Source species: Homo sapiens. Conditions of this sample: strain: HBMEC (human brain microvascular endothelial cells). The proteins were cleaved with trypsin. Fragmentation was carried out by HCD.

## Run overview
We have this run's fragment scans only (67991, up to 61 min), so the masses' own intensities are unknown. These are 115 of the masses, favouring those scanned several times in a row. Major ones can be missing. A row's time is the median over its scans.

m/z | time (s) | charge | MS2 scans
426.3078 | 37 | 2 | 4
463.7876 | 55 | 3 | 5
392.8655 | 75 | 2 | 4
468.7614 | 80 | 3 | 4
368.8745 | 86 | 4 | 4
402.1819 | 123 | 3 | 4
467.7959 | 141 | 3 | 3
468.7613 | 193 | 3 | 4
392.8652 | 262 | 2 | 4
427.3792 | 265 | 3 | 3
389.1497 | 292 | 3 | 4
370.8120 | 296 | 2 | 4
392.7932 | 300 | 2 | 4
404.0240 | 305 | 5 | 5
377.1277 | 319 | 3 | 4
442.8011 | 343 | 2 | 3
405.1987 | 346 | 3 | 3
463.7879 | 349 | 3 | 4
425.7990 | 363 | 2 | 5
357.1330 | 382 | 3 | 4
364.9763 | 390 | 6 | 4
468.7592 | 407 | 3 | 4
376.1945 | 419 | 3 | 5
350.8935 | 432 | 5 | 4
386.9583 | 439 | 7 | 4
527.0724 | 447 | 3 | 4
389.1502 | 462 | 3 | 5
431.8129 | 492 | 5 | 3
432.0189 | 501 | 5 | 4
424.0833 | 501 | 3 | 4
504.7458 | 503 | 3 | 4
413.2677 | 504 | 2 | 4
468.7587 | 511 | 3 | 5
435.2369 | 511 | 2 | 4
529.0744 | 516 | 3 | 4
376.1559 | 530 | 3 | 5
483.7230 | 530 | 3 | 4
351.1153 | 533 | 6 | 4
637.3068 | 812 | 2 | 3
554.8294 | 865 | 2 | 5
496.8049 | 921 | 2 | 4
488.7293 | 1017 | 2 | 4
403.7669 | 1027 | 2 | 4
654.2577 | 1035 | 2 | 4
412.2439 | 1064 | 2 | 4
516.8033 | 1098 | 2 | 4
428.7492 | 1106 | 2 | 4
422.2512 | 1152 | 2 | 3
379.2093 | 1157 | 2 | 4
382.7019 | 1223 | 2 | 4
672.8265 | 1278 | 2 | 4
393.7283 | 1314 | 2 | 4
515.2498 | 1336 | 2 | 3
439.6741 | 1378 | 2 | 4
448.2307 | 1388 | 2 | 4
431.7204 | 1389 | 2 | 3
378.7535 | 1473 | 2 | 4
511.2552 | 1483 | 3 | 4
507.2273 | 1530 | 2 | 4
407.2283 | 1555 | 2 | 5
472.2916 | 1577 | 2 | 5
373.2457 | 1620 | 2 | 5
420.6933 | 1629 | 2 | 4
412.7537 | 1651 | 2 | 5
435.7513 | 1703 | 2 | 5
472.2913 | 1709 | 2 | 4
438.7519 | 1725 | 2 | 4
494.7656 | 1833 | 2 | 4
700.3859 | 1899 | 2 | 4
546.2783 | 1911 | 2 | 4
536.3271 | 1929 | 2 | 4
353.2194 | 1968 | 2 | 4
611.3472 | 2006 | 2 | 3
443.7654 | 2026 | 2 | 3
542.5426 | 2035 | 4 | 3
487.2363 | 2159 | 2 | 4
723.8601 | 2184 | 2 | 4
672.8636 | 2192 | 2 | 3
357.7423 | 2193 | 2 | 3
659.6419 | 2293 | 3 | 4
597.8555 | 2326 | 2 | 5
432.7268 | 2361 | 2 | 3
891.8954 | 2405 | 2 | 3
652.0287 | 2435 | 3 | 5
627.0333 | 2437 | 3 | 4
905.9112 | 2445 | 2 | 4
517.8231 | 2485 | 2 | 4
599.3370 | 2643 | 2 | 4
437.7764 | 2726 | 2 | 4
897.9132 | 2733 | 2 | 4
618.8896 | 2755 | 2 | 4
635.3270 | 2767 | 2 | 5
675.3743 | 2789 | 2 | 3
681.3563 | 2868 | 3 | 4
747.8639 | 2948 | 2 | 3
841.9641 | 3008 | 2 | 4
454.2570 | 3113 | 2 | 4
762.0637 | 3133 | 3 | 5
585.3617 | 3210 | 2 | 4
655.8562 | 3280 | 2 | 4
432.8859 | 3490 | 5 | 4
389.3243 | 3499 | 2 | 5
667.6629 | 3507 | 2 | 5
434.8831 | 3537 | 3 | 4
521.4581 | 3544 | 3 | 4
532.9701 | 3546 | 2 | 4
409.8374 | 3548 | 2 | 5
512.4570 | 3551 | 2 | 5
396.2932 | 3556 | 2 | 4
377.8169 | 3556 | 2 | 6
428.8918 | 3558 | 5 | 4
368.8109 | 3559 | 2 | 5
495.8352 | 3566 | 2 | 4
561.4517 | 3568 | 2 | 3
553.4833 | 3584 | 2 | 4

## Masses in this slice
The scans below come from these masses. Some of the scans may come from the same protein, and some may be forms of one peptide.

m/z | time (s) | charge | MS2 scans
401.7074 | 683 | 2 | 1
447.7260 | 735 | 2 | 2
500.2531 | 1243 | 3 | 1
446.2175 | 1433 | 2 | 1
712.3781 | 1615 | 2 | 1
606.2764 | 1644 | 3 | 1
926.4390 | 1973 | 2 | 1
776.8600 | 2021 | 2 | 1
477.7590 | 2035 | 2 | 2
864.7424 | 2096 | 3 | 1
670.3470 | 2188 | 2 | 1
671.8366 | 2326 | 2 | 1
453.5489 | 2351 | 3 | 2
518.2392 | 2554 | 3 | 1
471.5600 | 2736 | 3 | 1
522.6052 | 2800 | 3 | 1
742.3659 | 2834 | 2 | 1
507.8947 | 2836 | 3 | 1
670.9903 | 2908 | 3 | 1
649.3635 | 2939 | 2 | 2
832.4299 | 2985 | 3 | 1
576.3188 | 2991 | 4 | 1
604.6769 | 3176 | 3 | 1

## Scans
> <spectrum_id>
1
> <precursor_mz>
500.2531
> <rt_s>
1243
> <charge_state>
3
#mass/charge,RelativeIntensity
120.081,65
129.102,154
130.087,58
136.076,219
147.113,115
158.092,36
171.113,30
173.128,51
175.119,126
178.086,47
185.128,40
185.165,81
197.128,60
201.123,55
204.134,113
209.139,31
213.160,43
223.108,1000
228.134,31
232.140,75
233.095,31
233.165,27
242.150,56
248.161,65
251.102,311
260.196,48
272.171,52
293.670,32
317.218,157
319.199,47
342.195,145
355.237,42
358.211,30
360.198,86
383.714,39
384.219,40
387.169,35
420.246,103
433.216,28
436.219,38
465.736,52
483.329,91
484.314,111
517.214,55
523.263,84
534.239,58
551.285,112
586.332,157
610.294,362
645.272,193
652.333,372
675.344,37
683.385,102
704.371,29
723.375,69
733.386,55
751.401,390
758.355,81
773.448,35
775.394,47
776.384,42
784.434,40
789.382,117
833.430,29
Identified fragments:
y1	175.119
y2	232.140
y3	360.198
y4	523.263
y5	610.294
y6	723.375
y1-NH3	158.092
b5-H2O	517.214
b6-H2O	645.272
b7-H2O	758.355
int(QLI)	355.237
imm(Y)	136.076
Peptide: EGPNHQLISYQGR [confident]
From: Semaphorin-3C (SEMA3C, Q99985)

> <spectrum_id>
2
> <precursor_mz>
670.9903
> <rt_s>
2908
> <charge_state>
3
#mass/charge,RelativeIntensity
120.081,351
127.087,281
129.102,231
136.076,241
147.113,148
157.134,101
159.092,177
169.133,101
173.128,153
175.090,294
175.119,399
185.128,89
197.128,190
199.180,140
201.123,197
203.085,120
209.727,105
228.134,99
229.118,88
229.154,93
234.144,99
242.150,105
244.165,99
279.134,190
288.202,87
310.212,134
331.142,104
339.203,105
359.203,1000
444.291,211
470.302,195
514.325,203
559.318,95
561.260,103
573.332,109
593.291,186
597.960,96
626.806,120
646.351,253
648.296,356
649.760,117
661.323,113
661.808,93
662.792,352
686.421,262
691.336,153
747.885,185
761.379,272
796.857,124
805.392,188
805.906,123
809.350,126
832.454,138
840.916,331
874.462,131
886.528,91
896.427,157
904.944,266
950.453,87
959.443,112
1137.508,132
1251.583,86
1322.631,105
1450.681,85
Identified fragments: nothing assigned
Peptide: not identified

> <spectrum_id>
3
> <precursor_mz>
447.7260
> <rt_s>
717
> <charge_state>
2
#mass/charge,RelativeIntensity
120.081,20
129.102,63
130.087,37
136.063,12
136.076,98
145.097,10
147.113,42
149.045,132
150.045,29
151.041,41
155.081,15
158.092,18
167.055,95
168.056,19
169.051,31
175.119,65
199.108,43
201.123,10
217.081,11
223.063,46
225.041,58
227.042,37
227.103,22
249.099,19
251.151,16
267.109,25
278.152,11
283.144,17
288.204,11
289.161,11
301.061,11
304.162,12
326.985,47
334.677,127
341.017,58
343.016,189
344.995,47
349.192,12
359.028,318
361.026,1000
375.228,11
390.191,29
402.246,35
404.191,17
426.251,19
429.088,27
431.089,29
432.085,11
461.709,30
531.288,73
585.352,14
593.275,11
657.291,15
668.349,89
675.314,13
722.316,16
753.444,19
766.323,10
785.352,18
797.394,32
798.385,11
Identified fragments:
y1	175.119
y2	289.161
y3	402.246
y4	531.288
y5	668.349
y5++	334.677
y6	797.394
b2	227.103
y1-NH3	158.092
y6-H2O++	390.191
a2	199.108
Peptide: PEHEINR [confident]
From: Striatin (STRN, O43815)

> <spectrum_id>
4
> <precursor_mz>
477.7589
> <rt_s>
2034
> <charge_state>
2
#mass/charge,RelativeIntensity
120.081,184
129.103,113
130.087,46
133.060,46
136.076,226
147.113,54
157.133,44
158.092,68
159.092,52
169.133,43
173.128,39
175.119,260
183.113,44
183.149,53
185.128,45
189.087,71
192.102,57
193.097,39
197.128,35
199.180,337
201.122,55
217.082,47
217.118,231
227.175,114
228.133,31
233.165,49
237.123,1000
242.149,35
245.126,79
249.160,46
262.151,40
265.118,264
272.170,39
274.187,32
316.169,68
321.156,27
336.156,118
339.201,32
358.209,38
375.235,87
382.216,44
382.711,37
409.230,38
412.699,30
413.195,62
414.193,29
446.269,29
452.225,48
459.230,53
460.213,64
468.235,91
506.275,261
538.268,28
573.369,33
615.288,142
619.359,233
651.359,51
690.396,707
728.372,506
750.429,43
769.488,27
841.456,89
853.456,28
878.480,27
Identified fragments:
y1	175.119
y2	262.151
y3	375.235
y4	506.275
y5	619.359
y6	690.396
y7	853.456
b2	265.118
b3	336.156
y1-NH3	158.092
y2-NH3	245.126
y3-NH3	358.209
a2	237.123
int(AI-CO)	157.133
int(IS-CO)	173.128
int(IS-H2O)	183.113
int(AI)	185.128
int(IS)	201.122
int(AIM)	316.169
imm(Y)	136.076
Peptide: TYAIMISR [confident]
From: Secernin-1 (SCRN1, Q12765)

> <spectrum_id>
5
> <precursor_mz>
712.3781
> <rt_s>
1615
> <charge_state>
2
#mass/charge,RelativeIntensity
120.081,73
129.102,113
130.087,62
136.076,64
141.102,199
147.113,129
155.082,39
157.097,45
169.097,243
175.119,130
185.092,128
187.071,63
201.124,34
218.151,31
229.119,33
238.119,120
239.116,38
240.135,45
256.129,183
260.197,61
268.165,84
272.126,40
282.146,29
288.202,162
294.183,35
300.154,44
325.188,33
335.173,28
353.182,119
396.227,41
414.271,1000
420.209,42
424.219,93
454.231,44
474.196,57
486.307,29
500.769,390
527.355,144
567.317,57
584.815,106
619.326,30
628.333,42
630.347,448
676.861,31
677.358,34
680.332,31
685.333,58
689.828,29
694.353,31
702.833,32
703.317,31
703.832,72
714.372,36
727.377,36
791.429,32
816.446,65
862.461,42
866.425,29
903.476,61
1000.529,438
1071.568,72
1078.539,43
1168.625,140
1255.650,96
Identified fragments:
y1	147.113
y4	420.209
y6	630.347
y8	816.446
y9	903.476
y10	1000.529
y10++	500.769
y11	1071.568
y12	1168.625
y12++	584.815
y13	1255.650
y13++	628.333
y14++	676.861
b2	169.097
b3	256.129
b4	353.182
b5	424.219
y1-H2O	129.102
y1-NH3	130.087
y13-H2O++	619.326
b3-H2O	238.119
b4-H2O	335.173
a2	141.102
a4	325.188
a5	396.227
int(PS-CO)	157.097
int(PS)	185.092
int(PLG)	268.165
int(PSS)	272.126
int(PSP)	282.146
y14++ iso1	677.358
Peptide: APSPAPSSVPLGSEK [confident]
From: Ankyrin repeat domain-containing protein 17 (ANKRD17, O75179)

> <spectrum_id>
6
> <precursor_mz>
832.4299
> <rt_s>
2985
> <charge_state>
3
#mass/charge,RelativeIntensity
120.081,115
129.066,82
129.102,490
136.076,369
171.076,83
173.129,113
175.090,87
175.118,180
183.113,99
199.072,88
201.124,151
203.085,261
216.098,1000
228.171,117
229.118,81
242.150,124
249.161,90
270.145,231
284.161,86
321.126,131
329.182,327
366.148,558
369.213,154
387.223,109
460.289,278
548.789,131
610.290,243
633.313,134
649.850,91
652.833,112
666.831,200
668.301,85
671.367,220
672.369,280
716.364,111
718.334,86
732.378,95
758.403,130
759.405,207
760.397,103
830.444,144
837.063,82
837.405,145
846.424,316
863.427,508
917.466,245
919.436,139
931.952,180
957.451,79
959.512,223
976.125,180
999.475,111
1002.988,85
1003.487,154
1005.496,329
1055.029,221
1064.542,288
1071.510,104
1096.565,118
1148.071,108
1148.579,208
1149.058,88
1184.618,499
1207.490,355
Identified fragments:
y1	175.118
y4	460.289
y6	672.369
y7	759.405
y8	830.444
y9	917.466
y10	1064.542
y16++	863.427
y17++	931.952
y18++	1005.496
y19++	1055.029
y21++	1148.071
b2	201.124
b4	387.223
b11++	610.290
b12++	666.831
b13++	716.364
b2-H2O	183.113
b3-H2O	270.145
b4-H2O	369.213
a2	173.129
imm(F)	120.081
y21++ iso1	1148.579
Peptide: VTSVVFHPSQDLVFSASPDATIR + a sodium ion in place of a proton (+21.982 Da) (site open) [probable]
From: Pre-mRNA-processing factor 19 (PRPF19, Q9UMS4)

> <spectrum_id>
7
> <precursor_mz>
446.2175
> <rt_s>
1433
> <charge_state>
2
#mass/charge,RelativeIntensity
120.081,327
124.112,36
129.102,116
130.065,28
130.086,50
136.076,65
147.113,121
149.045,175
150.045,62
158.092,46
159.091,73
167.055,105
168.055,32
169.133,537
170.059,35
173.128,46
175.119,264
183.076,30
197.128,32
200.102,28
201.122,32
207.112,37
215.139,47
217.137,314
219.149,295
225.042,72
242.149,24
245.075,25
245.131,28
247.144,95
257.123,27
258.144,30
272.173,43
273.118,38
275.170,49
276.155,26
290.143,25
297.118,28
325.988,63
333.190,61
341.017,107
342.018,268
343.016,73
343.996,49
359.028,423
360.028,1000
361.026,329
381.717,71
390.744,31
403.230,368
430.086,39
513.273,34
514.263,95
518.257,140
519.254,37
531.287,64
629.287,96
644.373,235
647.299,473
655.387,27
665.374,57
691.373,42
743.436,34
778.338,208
Identified fragments:
y1	175.119
y2	290.143
y3	403.230
y4	518.257
y5	647.299
y6	778.338
b2	245.131
y1-NH3	158.092
y2-NH3	273.118
y5-H2O	629.287
a2	217.137
Peptide: LMEDLDR [confident]
From: Protein S100-A6 (S100A6, P06703)

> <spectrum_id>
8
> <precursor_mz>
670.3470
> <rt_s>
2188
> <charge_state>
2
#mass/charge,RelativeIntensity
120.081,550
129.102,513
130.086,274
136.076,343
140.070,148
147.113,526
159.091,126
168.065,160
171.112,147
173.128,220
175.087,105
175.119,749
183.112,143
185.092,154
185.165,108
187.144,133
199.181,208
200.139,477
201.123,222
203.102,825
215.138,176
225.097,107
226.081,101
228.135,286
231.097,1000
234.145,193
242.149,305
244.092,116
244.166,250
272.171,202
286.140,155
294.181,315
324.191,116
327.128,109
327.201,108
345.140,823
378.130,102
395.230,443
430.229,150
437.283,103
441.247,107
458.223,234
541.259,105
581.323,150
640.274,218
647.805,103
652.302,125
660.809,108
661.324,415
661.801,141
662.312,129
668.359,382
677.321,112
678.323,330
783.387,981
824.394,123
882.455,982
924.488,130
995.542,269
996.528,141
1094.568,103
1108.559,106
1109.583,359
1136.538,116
Identified fragments:
y1	147.113
y2	294.181
y3	395.230
y5	581.323
y6	668.359
y7	783.387
y8	882.455
y9	995.542
y10	1109.583
b2	231.097
b3	345.140
b4	458.223
y1-H2O	129.102
y1-NH3	130.086
b3-H2O	327.128
a2	203.102
a4	430.229
int(VT-CO)	173.128
int(VT-H2O)	183.112
int(NL-CO)	200.139
int(VT)	201.123
int(EN-H2O)	226.081
int(NL)	228.135
int(EN)	244.092
int(NLV)	327.201
imm(F)	120.081
Peptide: TENLVDSSVTFK [probable]
From: Vesicle-associated membrane protein 7 (VAMP7, P51809)

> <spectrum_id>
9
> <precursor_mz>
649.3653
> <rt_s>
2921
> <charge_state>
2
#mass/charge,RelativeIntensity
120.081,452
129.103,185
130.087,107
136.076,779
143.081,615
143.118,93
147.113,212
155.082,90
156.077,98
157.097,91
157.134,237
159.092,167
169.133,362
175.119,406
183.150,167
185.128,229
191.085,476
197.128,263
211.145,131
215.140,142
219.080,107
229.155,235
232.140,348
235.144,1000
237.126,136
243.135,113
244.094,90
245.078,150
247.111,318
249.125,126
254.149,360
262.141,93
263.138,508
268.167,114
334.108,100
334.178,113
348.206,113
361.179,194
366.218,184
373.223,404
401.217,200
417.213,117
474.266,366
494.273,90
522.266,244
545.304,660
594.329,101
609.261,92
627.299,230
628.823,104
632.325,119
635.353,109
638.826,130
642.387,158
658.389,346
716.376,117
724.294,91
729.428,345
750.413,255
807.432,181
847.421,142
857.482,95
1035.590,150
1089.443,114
Identified fragments: nothing assigned
Peptide: no confident match

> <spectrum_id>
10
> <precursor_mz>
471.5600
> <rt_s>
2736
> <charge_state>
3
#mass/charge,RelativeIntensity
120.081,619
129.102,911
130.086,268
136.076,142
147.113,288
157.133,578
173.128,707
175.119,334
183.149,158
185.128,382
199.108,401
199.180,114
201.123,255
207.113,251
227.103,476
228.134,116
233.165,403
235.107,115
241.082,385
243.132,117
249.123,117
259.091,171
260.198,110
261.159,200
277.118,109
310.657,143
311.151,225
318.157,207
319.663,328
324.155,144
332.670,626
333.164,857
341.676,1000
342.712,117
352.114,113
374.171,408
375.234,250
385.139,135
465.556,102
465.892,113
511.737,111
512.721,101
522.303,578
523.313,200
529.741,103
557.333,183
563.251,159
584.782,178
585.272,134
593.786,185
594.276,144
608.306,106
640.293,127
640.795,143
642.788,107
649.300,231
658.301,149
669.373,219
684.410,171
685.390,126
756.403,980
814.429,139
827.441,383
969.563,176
Identified fragments:
y1	147.113
y10++	593.786
y11++	658.301
b2	227.103
b3	374.171
y1-H2O	129.102
y1-NH3	130.086
y9-NH3++	511.737
y10-H2O++	584.782
y10-NH3++	585.272
y11-H2O++	649.300
a2	199.108
prec-H2O+++	465.556
imm(F)	120.081
prec-H2O+++ iso1	465.892
Peptide: PEFLEDPSVLTK, carrying a calcium ion in place of two protons (+37.947 Da) at an undetermined site [possible]
From: Lamina-associated polypeptide 2, isoform alpha (TMPO, P42166), if the peptide is right

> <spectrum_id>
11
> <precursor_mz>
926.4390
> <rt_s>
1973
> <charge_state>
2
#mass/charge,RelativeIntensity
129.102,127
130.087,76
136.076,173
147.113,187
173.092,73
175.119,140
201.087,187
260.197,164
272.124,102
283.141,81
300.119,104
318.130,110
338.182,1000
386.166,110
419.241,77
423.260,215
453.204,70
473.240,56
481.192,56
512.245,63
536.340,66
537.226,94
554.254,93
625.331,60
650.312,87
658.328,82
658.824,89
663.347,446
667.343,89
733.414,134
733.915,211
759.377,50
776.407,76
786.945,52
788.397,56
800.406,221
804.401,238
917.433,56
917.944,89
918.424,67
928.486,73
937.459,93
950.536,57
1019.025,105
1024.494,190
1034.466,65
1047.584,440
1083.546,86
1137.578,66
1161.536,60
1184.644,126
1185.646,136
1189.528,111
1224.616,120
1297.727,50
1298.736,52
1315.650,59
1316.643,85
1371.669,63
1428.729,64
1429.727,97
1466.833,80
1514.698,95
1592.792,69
Identified fragments:
y1	175.119
y2	338.182
y3	453.204
y5	663.347
y6	800.406
y7	937.459
y8	1024.494
y9	1137.578
y10	1224.616
y11	1371.669
b3	318.130
b4	481.192
b10	1189.528
b13	1514.698
b3-H2O	300.119
b9-H2O	1034.466
a10	1161.536
prec-H2O++	917.433
imm(Y)	136.076
Peptide: TSEYFSLSHHPLDYR [confident]
From: Semaphorin-3C (SEMA3C, Q99985)

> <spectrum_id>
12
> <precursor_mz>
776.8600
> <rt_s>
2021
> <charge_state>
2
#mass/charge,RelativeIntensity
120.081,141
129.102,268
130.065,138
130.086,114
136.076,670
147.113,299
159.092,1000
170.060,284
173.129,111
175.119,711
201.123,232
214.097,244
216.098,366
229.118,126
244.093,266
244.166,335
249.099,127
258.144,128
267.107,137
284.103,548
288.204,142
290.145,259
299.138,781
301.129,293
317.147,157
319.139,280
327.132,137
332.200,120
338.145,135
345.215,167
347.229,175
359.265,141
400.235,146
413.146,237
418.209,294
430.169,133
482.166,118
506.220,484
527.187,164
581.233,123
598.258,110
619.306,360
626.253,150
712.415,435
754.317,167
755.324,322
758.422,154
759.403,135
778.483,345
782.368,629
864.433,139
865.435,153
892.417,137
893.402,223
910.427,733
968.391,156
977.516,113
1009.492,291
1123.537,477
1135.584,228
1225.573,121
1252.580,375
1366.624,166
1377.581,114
Identified fragments:
y1	175.119
y2	290.145
y4	506.220
y5	619.306
y6	782.368
y7	910.427
y8	1009.492
y9	1123.537
y10	1252.580
y11	1366.624
b2	301.129
b3	430.169
y7-H2O	892.417
y7-NH3	893.402
b2-NH3	284.103
b3-NH3	413.146
b4-NH3	527.187
b5-NH3	626.253
b6-NH3	754.317
int(LS-CO)	173.129
int(LS)	201.123
int(NE-CO)	216.098
int(NE)	244.093
imm(Y)	136.076
imm(W)	159.092
Peptide: WNENVQYLSEDR [confident]
From: Origin recognition complex subunit 4 (ORC4, O43929)

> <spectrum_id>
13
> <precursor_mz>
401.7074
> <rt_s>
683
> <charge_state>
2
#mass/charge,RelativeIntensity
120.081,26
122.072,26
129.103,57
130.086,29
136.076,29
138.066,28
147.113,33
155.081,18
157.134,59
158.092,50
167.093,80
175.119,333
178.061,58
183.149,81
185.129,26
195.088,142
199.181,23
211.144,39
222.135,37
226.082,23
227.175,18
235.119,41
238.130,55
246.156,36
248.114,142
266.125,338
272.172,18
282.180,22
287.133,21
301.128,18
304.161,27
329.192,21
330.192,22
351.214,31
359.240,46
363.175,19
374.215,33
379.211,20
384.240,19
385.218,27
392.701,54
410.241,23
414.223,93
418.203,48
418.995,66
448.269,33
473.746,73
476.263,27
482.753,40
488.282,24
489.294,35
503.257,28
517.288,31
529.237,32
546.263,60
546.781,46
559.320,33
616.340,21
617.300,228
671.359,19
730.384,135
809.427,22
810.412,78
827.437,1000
Identified fragments:
y1	175.119
y2	246.156
y3	359.240
y4	488.282
y5	559.320
y1-NH3	158.092
b2-H2O	226.082
a3	287.133
prec-H2O++	392.701
Peptide: QDAEIAR [probable]
From: Protein S100-A6 (S100A6, P06703)

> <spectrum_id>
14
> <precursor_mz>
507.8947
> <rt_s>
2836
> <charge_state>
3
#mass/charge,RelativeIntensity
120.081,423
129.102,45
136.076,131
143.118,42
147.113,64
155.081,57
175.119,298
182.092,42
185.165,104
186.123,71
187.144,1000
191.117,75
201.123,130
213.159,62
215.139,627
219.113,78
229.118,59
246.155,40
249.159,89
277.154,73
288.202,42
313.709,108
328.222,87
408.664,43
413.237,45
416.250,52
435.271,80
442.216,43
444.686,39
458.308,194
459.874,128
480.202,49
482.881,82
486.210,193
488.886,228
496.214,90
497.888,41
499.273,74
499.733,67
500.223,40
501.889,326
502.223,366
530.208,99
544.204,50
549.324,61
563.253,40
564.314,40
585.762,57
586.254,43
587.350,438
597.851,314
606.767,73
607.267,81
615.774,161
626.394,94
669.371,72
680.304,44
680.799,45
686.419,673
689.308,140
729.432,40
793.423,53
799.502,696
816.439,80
Identified fragments:
y1	175.119
y2	288.202
y3	435.271
y4	564.314
y10++	615.774
y11++	689.308
y11+++	459.874
y12+++	488.886
y9-H2O++	563.253
y10-H2O++	606.767
y10-NH3++	607.267
y11-H2O++	680.304
y11-NH3++	680.799
prec-H2O+++	501.889
imm(F)	120.081
prec-H2O+++ iso1	502.223
Peptide: GSFSEQGINEFLR plus a calcium ion in place of two protons (+37.947 Da), site not determined [likely]
From: Protein disulfide-isomerase A6 (PDIA6, Q15084), if the peptide is right

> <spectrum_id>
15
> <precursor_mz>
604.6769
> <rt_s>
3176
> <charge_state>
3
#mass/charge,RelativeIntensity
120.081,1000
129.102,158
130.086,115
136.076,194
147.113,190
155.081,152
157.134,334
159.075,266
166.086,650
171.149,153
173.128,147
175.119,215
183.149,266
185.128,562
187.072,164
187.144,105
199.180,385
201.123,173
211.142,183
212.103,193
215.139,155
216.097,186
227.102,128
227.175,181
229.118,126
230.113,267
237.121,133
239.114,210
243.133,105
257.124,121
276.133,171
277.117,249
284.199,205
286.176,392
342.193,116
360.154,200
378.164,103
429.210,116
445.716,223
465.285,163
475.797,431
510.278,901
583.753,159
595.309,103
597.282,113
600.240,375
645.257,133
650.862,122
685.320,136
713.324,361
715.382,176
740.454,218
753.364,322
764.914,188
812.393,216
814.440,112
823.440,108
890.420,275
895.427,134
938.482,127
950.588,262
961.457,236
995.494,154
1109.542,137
Identified fragments:
y1	175.119
y4	510.278
y7	753.364
y8	890.420
y8++	445.716
y9	961.457
y12++	650.862
y13++	715.382
y14++	764.914
y15++	814.440
b2	185.128
b3	284.199
a2	157.134
Peptide: LAVVELLLAHGADPTHR [confident]
From: Ankyrin repeat domain-containing protein 17 (ANKRD17, O75179) (or a close relative)

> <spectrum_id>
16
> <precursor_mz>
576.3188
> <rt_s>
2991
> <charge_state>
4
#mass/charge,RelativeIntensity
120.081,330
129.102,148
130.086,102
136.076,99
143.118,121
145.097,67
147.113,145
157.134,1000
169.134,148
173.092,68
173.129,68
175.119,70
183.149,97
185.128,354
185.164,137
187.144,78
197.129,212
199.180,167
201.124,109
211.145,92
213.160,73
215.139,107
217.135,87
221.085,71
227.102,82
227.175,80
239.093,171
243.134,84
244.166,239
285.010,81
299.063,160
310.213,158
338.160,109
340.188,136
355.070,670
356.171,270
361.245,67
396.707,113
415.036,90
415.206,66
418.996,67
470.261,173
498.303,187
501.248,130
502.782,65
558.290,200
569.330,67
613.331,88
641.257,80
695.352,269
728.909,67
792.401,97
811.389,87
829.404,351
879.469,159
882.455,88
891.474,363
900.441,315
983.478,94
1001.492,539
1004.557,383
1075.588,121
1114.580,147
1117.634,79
Identified fragments:
y1	147.113
y3	361.245
y4	498.303
y5	613.331
y7	829.404
y7++	415.206
y8	900.441
y9	1001.492
y9++	501.248
y10	1114.580
b2	185.128
b8	879.469
b10	1075.588
y1-H2O	129.102
y1-NH3	130.086
y7-H2O	811.389
y9-H2O	983.478
a2	157.134
int(PVL)	310.213
int(PIE)	340.188
int(AFH)	356.171
imm(F)	120.081
Peptide: ALAFHPIEPVLITASEDHTLK [confident]
From: Striatin (STRN, O43815)

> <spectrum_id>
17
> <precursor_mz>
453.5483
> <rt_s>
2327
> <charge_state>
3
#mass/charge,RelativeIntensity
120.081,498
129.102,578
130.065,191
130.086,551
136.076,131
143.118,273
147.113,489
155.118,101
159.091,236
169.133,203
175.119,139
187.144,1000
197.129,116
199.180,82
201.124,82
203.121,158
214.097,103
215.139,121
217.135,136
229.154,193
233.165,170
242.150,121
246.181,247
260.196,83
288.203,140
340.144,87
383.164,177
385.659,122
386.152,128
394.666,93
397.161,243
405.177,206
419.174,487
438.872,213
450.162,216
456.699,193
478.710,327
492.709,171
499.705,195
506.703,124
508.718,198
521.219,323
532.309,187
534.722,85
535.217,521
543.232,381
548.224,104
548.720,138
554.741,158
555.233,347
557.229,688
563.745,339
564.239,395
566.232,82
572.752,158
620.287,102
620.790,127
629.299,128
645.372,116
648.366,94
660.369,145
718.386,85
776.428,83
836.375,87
Identified fragments:
y1	147.113
y2	246.181
y8++	508.718
y9++	572.752
y10++	629.299
b2	215.139
y1-H2O	129.102
y1-NH3	130.086
y2-NH3	229.154
y9-H2O++	563.745
y9-NH3++	564.239
y10-H2O++	620.287
b2-H2O	197.129
a2	187.144
imm(F)	120.081
y10-H2O++ iso1	620.790
Peptide: TLQLDNNFEVK + a calcium ion in place of two protons (+37.947 Da) (site open) [probable]
From: Pre-mRNA-processing factor 19 (PRPF19, Q9UMS4)

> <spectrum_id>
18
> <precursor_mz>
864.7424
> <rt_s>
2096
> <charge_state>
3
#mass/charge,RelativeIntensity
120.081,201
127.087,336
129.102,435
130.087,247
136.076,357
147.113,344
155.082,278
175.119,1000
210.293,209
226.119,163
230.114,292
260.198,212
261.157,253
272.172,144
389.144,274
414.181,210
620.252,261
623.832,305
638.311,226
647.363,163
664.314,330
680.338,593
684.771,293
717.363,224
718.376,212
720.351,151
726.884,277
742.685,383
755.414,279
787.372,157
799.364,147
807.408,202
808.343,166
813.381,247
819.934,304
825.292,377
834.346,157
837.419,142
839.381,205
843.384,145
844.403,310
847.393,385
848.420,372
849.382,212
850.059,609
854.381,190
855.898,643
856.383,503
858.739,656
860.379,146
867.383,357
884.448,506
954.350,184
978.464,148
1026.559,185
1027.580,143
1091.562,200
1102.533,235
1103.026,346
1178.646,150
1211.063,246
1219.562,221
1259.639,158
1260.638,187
Identified fragments:
y1	175.119
y9	717.363
y12	1026.559
y16++	755.414
y17++	819.934
y18++	884.448
y22++	1102.533
y24++	1219.562
y24+++	813.381
b2	155.082
b4	389.144
b8	825.292
b9	954.350
b11++	620.252
b12++	684.771
y24-NH3++	1211.063
a2	127.087
prec-H2O+++	858.739
imm(F)	120.081
y22++ iso1	1103.026
Peptide: GPPDFSSDEEREPTPVLGSGAAAAGR with a sodium ion in place of a proton (+21.982 Da); the site is not settled [possible]
From: Lamina-associated polypeptide 2, isoform alpha (TMPO, P42166), if the peptide is right

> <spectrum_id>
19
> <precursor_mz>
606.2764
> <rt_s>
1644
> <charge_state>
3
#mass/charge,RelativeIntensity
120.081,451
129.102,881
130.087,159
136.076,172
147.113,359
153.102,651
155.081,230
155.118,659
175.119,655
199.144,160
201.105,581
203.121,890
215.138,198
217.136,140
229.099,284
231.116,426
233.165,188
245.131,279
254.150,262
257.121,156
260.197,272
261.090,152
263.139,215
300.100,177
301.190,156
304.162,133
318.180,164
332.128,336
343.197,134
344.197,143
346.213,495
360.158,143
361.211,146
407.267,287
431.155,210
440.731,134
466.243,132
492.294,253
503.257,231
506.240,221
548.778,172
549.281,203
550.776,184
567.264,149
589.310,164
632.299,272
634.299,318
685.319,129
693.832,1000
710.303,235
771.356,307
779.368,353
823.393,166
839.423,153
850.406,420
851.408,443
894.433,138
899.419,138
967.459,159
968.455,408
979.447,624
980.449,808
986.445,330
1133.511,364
Identified fragments:
y1	175.119
y2	304.162
y4	506.240
y5	634.299
y6	771.356
y7	899.419
y8	986.445
y9	1133.511
y9++	567.264
y12++	693.832
b2	229.099
b4	431.155
y12-NH3++	685.319
a2	201.105
int(PGV)	254.150
int(AME)	332.128
imm(F)	120.081
Peptide: PMSDPGVFSQHQAMER [confident]
From: Ankyrin repeat domain-containing protein 17 (ANKRD17, O75179)

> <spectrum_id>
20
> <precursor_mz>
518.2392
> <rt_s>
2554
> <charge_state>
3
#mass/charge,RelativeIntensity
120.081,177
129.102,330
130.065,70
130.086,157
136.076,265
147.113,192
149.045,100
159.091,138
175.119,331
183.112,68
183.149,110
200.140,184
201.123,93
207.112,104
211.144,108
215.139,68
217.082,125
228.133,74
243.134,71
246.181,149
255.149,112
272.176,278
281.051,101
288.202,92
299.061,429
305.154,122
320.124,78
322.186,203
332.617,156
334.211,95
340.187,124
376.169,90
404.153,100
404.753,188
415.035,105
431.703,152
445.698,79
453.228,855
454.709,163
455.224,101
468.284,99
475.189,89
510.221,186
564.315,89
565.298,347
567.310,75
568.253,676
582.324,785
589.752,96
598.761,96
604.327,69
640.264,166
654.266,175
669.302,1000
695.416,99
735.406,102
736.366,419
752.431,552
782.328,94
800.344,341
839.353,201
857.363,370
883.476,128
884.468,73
Identified fragments:
y1	147.113
y2	246.181
y6	604.327
y11++	598.761
b2	228.133
y1-H2O	129.102
y1-NH3	130.086
y11-H2O++	589.752
a2	200.140
imm(W)	159.091
Peptide: NLEPEWAAAASEVK with a calcium ion in place of two protons (+37.947 Da) (unlocalised) [possible]
From: Protein disulfide-isomerase A6 (PDIA6, Q15084), if the peptide is right

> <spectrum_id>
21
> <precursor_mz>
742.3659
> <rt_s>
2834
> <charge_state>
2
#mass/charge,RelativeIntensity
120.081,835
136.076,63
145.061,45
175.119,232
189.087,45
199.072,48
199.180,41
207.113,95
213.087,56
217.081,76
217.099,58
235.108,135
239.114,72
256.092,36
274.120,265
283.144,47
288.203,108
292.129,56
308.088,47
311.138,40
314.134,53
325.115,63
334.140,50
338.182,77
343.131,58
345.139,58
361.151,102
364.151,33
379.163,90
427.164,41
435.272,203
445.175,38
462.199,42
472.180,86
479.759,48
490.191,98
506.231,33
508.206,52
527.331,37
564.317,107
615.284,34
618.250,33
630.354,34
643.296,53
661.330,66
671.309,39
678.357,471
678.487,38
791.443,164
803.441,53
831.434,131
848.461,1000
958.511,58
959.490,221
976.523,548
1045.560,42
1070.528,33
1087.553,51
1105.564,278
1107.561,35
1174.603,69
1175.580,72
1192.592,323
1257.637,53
Identified fragments:
y1	175.119
y2	288.203
y3	435.272
y4	564.317
y5	678.357
y6	791.443
y7	848.461
y8	976.523
y9	1105.564
y10	1192.592
b2	145.061
b3	292.129
b4	379.163
b5	508.206
y5-NH3	661.330
y7-NH3	831.434
y8-H2O	958.511
y8-NH3	959.490
y8-H2O++	479.759
y9-H2O	1087.553
y10-NH3	1175.580
b3-H2O	274.120
b4-H2O	361.151
b5-H2O	490.191
b6-H2O	618.250
int(SE-CO)	189.087
int(SE-H2O)	199.072
int(SF-CO)	207.113
int(SE)	217.081
int(SF-H2O)	217.099
int(SF)	235.108
int(SEQ)	345.139
int(FSE)	364.151
imm(F)	120.081
Peptide: GSFSEQGINEFLR [confident]
From: Protein disulfide-isomerase A6 (PDIA6, Q15084)

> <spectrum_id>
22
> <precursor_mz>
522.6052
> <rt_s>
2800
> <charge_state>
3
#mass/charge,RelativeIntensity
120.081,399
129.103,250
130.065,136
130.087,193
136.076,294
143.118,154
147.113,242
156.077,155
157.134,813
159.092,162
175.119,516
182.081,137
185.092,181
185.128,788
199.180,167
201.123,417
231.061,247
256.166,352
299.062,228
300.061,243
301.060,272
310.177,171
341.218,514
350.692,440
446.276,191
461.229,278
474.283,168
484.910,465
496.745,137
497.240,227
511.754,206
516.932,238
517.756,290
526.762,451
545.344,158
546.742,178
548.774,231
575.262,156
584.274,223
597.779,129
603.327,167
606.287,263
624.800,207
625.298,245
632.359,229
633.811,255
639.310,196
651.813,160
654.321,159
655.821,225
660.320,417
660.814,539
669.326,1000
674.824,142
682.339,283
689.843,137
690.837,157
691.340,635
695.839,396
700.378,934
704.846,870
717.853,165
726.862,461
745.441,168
Identified fragments:
y1	175.119
y4	446.276
y5	545.344
y11++	606.287
y12++	655.821
y13++	691.340
y13+++	461.229
y14++	726.862
y14+++	484.910
b2	185.128
b3	256.166
y11-NH3++	597.779
y13-H2O++	682.339
y14-H2O++	717.853
a2	157.134
prec-NH3+++	516.932
int(QVL)	341.218
Peptide: LAAVDATVNQVLASR with a calcium ion in place of two protons (+37.947 Da); the site is not settled [probable]
From: Protein disulfide-isomerase A6 (PDIA6, Q15084)

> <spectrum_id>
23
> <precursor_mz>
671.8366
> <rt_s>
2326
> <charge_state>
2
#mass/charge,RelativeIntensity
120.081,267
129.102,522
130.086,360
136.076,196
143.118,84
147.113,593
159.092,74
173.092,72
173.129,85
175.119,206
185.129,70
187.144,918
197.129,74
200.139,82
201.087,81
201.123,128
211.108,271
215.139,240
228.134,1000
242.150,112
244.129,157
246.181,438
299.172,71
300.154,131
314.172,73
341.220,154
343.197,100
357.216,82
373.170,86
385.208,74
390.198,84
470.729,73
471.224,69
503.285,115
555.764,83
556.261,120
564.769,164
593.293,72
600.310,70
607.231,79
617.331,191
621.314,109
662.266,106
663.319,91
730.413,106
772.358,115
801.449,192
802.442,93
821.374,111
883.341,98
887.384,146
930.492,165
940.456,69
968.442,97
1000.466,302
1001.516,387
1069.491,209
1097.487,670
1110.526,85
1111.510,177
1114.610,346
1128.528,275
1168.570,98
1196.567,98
Compared with scan 17, the neutral mass is about 15.96 Da lighter. Recurring here: that scan's b2, y1 and y2. Shifted by that mass, divided by the ion's charge: that scan's y9++ to 564.769, y10++ to 621.314.
Identified fragments:
y1	147.113
y2	246.181
y7	887.384
y8	1000.466
y9	1128.528
y9++	564.769
y10++	621.314
b2	215.139
b3	343.197
b5	593.293
b7	821.374
b8	968.442
b9	1097.487
b10	1196.567
y1-H2O	129.102
y1-NH3	130.086
y3-H2O	357.216
y9-H2O	1110.526
y9-NH3	1111.510
y9-H2O++	555.764
y9-NH3++	556.261
b2-H2O	197.129
a2	187.144
a8	940.456
a9	1069.491
prec-NH3++	663.319
int(LQ)	242.150
imm(F)	120.081
Peptide: TLQLDNNFEVK plus a sodium ion in place of a proton (+21.982 Da), site not determined [probable]
From: Pre-mRNA-processing factor 19 (PRPF19, Q9UMS4)

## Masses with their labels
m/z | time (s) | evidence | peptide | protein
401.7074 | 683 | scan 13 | QDAEIAR | S100A6
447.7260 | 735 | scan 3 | PEHEINR | STRN
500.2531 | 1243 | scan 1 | EGPNHQLISYQGR | SEMA3C
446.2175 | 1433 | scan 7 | LMEDLDR | S100A6
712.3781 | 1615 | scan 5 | APSPAPSSVPLGSEK | ANKRD17
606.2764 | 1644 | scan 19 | PMSDPGVFSQHQAMER | ANKRD17
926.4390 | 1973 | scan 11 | TSEYFSLSHHPLDYR | SEMA3C
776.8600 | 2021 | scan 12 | WNENVQYLSEDR | ORC4
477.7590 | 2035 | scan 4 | TYAIMISR | SCRN1
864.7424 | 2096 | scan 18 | GPPDFSSDEEREPTPVLGSGAAAAGR with a sodium ion in place of a proton (+21.982 Da); the site is not settled (only a guess) | TMPO, if the peptide is right
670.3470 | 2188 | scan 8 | TENLVDSSVTFK | VAMP7
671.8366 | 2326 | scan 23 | TLQLDNNFEVK, carrying a sodium ion in place of a proton (+21.982 Da) at an undetermined site | PRPF19
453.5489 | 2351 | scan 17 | TLQLDNNFEVK, carrying a calcium ion in place of two protons (+37.947 Da) at an undetermined site | PRPF19
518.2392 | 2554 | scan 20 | NLEPEWAAAASEVK, carrying a calcium ion in place of two protons (+37.947 Da) at an undetermined site (only a guess) | PDIA6, if the peptide is right
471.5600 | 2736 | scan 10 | PEFLEDPSVLTK with a calcium ion in place of two protons (+37.947 Da); the site is not settled (only a guess) | TMPO, if the peptide is right
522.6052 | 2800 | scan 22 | LAAVDATVNQVLASR with a calcium ion in place of two protons (+37.947 Da); the site is not settled | PDIA6
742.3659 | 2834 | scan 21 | GSFSEQGINEFLR | PDIA6
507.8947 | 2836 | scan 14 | GSFSEQGINEFLR with a calcium ion in place of two protons (+37.947 Da) (unlocalised) (uncertain) | PDIA6, if the peptide is right
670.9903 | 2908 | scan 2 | unlabelled | -
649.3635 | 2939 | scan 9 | unlabelled | -
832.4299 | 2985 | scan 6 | VTSVVFHPSQDLVFSASPDATIR with a sodium ion in place of a proton (+21.982 Da) (unlocalised) | PRPF19
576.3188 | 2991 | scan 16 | ALAFHPIEPVLITASEDHTLK | STRN
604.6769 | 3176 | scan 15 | LAVVELLLAHGADPTHR | ANKRD17 (or a close relative)

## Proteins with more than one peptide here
- Scans 1 and 11: 2 peptides of Semaphorin-3C (SEMA3C, Q99985). These scans cover residues 41-55 and 357-369 of its 751 residues.
- Scans 3 and 16: 2 peptides of Striatin (STRN, O43815). These scans cover residues 386-392 and 468-488 of its 780 residues.
- Scans 5, 15 and 19: 3 peptides of Ankyrin repeat domain-containing protein 17 (ANKRD17, O75179). These scans cover residues 677-693, 2399-2413 and 2487-2502 of its 2603 residues. 1 of the peptides could also come from a close relative.
- Scans 6, 17 and 23: 2 peptides of Pre-mRNA-processing factor 19 (PRPF19, Q9UMS4). These scans cover residues 267-289 and 429-439 of its 504 residues.
- Scans 7 and 13: 2 peptides of Protein S100-A6 (S100A6, P06703). These scans cover residues 49-62 of its 90 residues.
- Scans 21 and 22: 2 peptides of Protein disulfide-isomerase A6 (PDIA6, Q15084). These scans cover residues 217-231 and 374-386 of its 440 residues. Scans 14 and 20 may belong here too.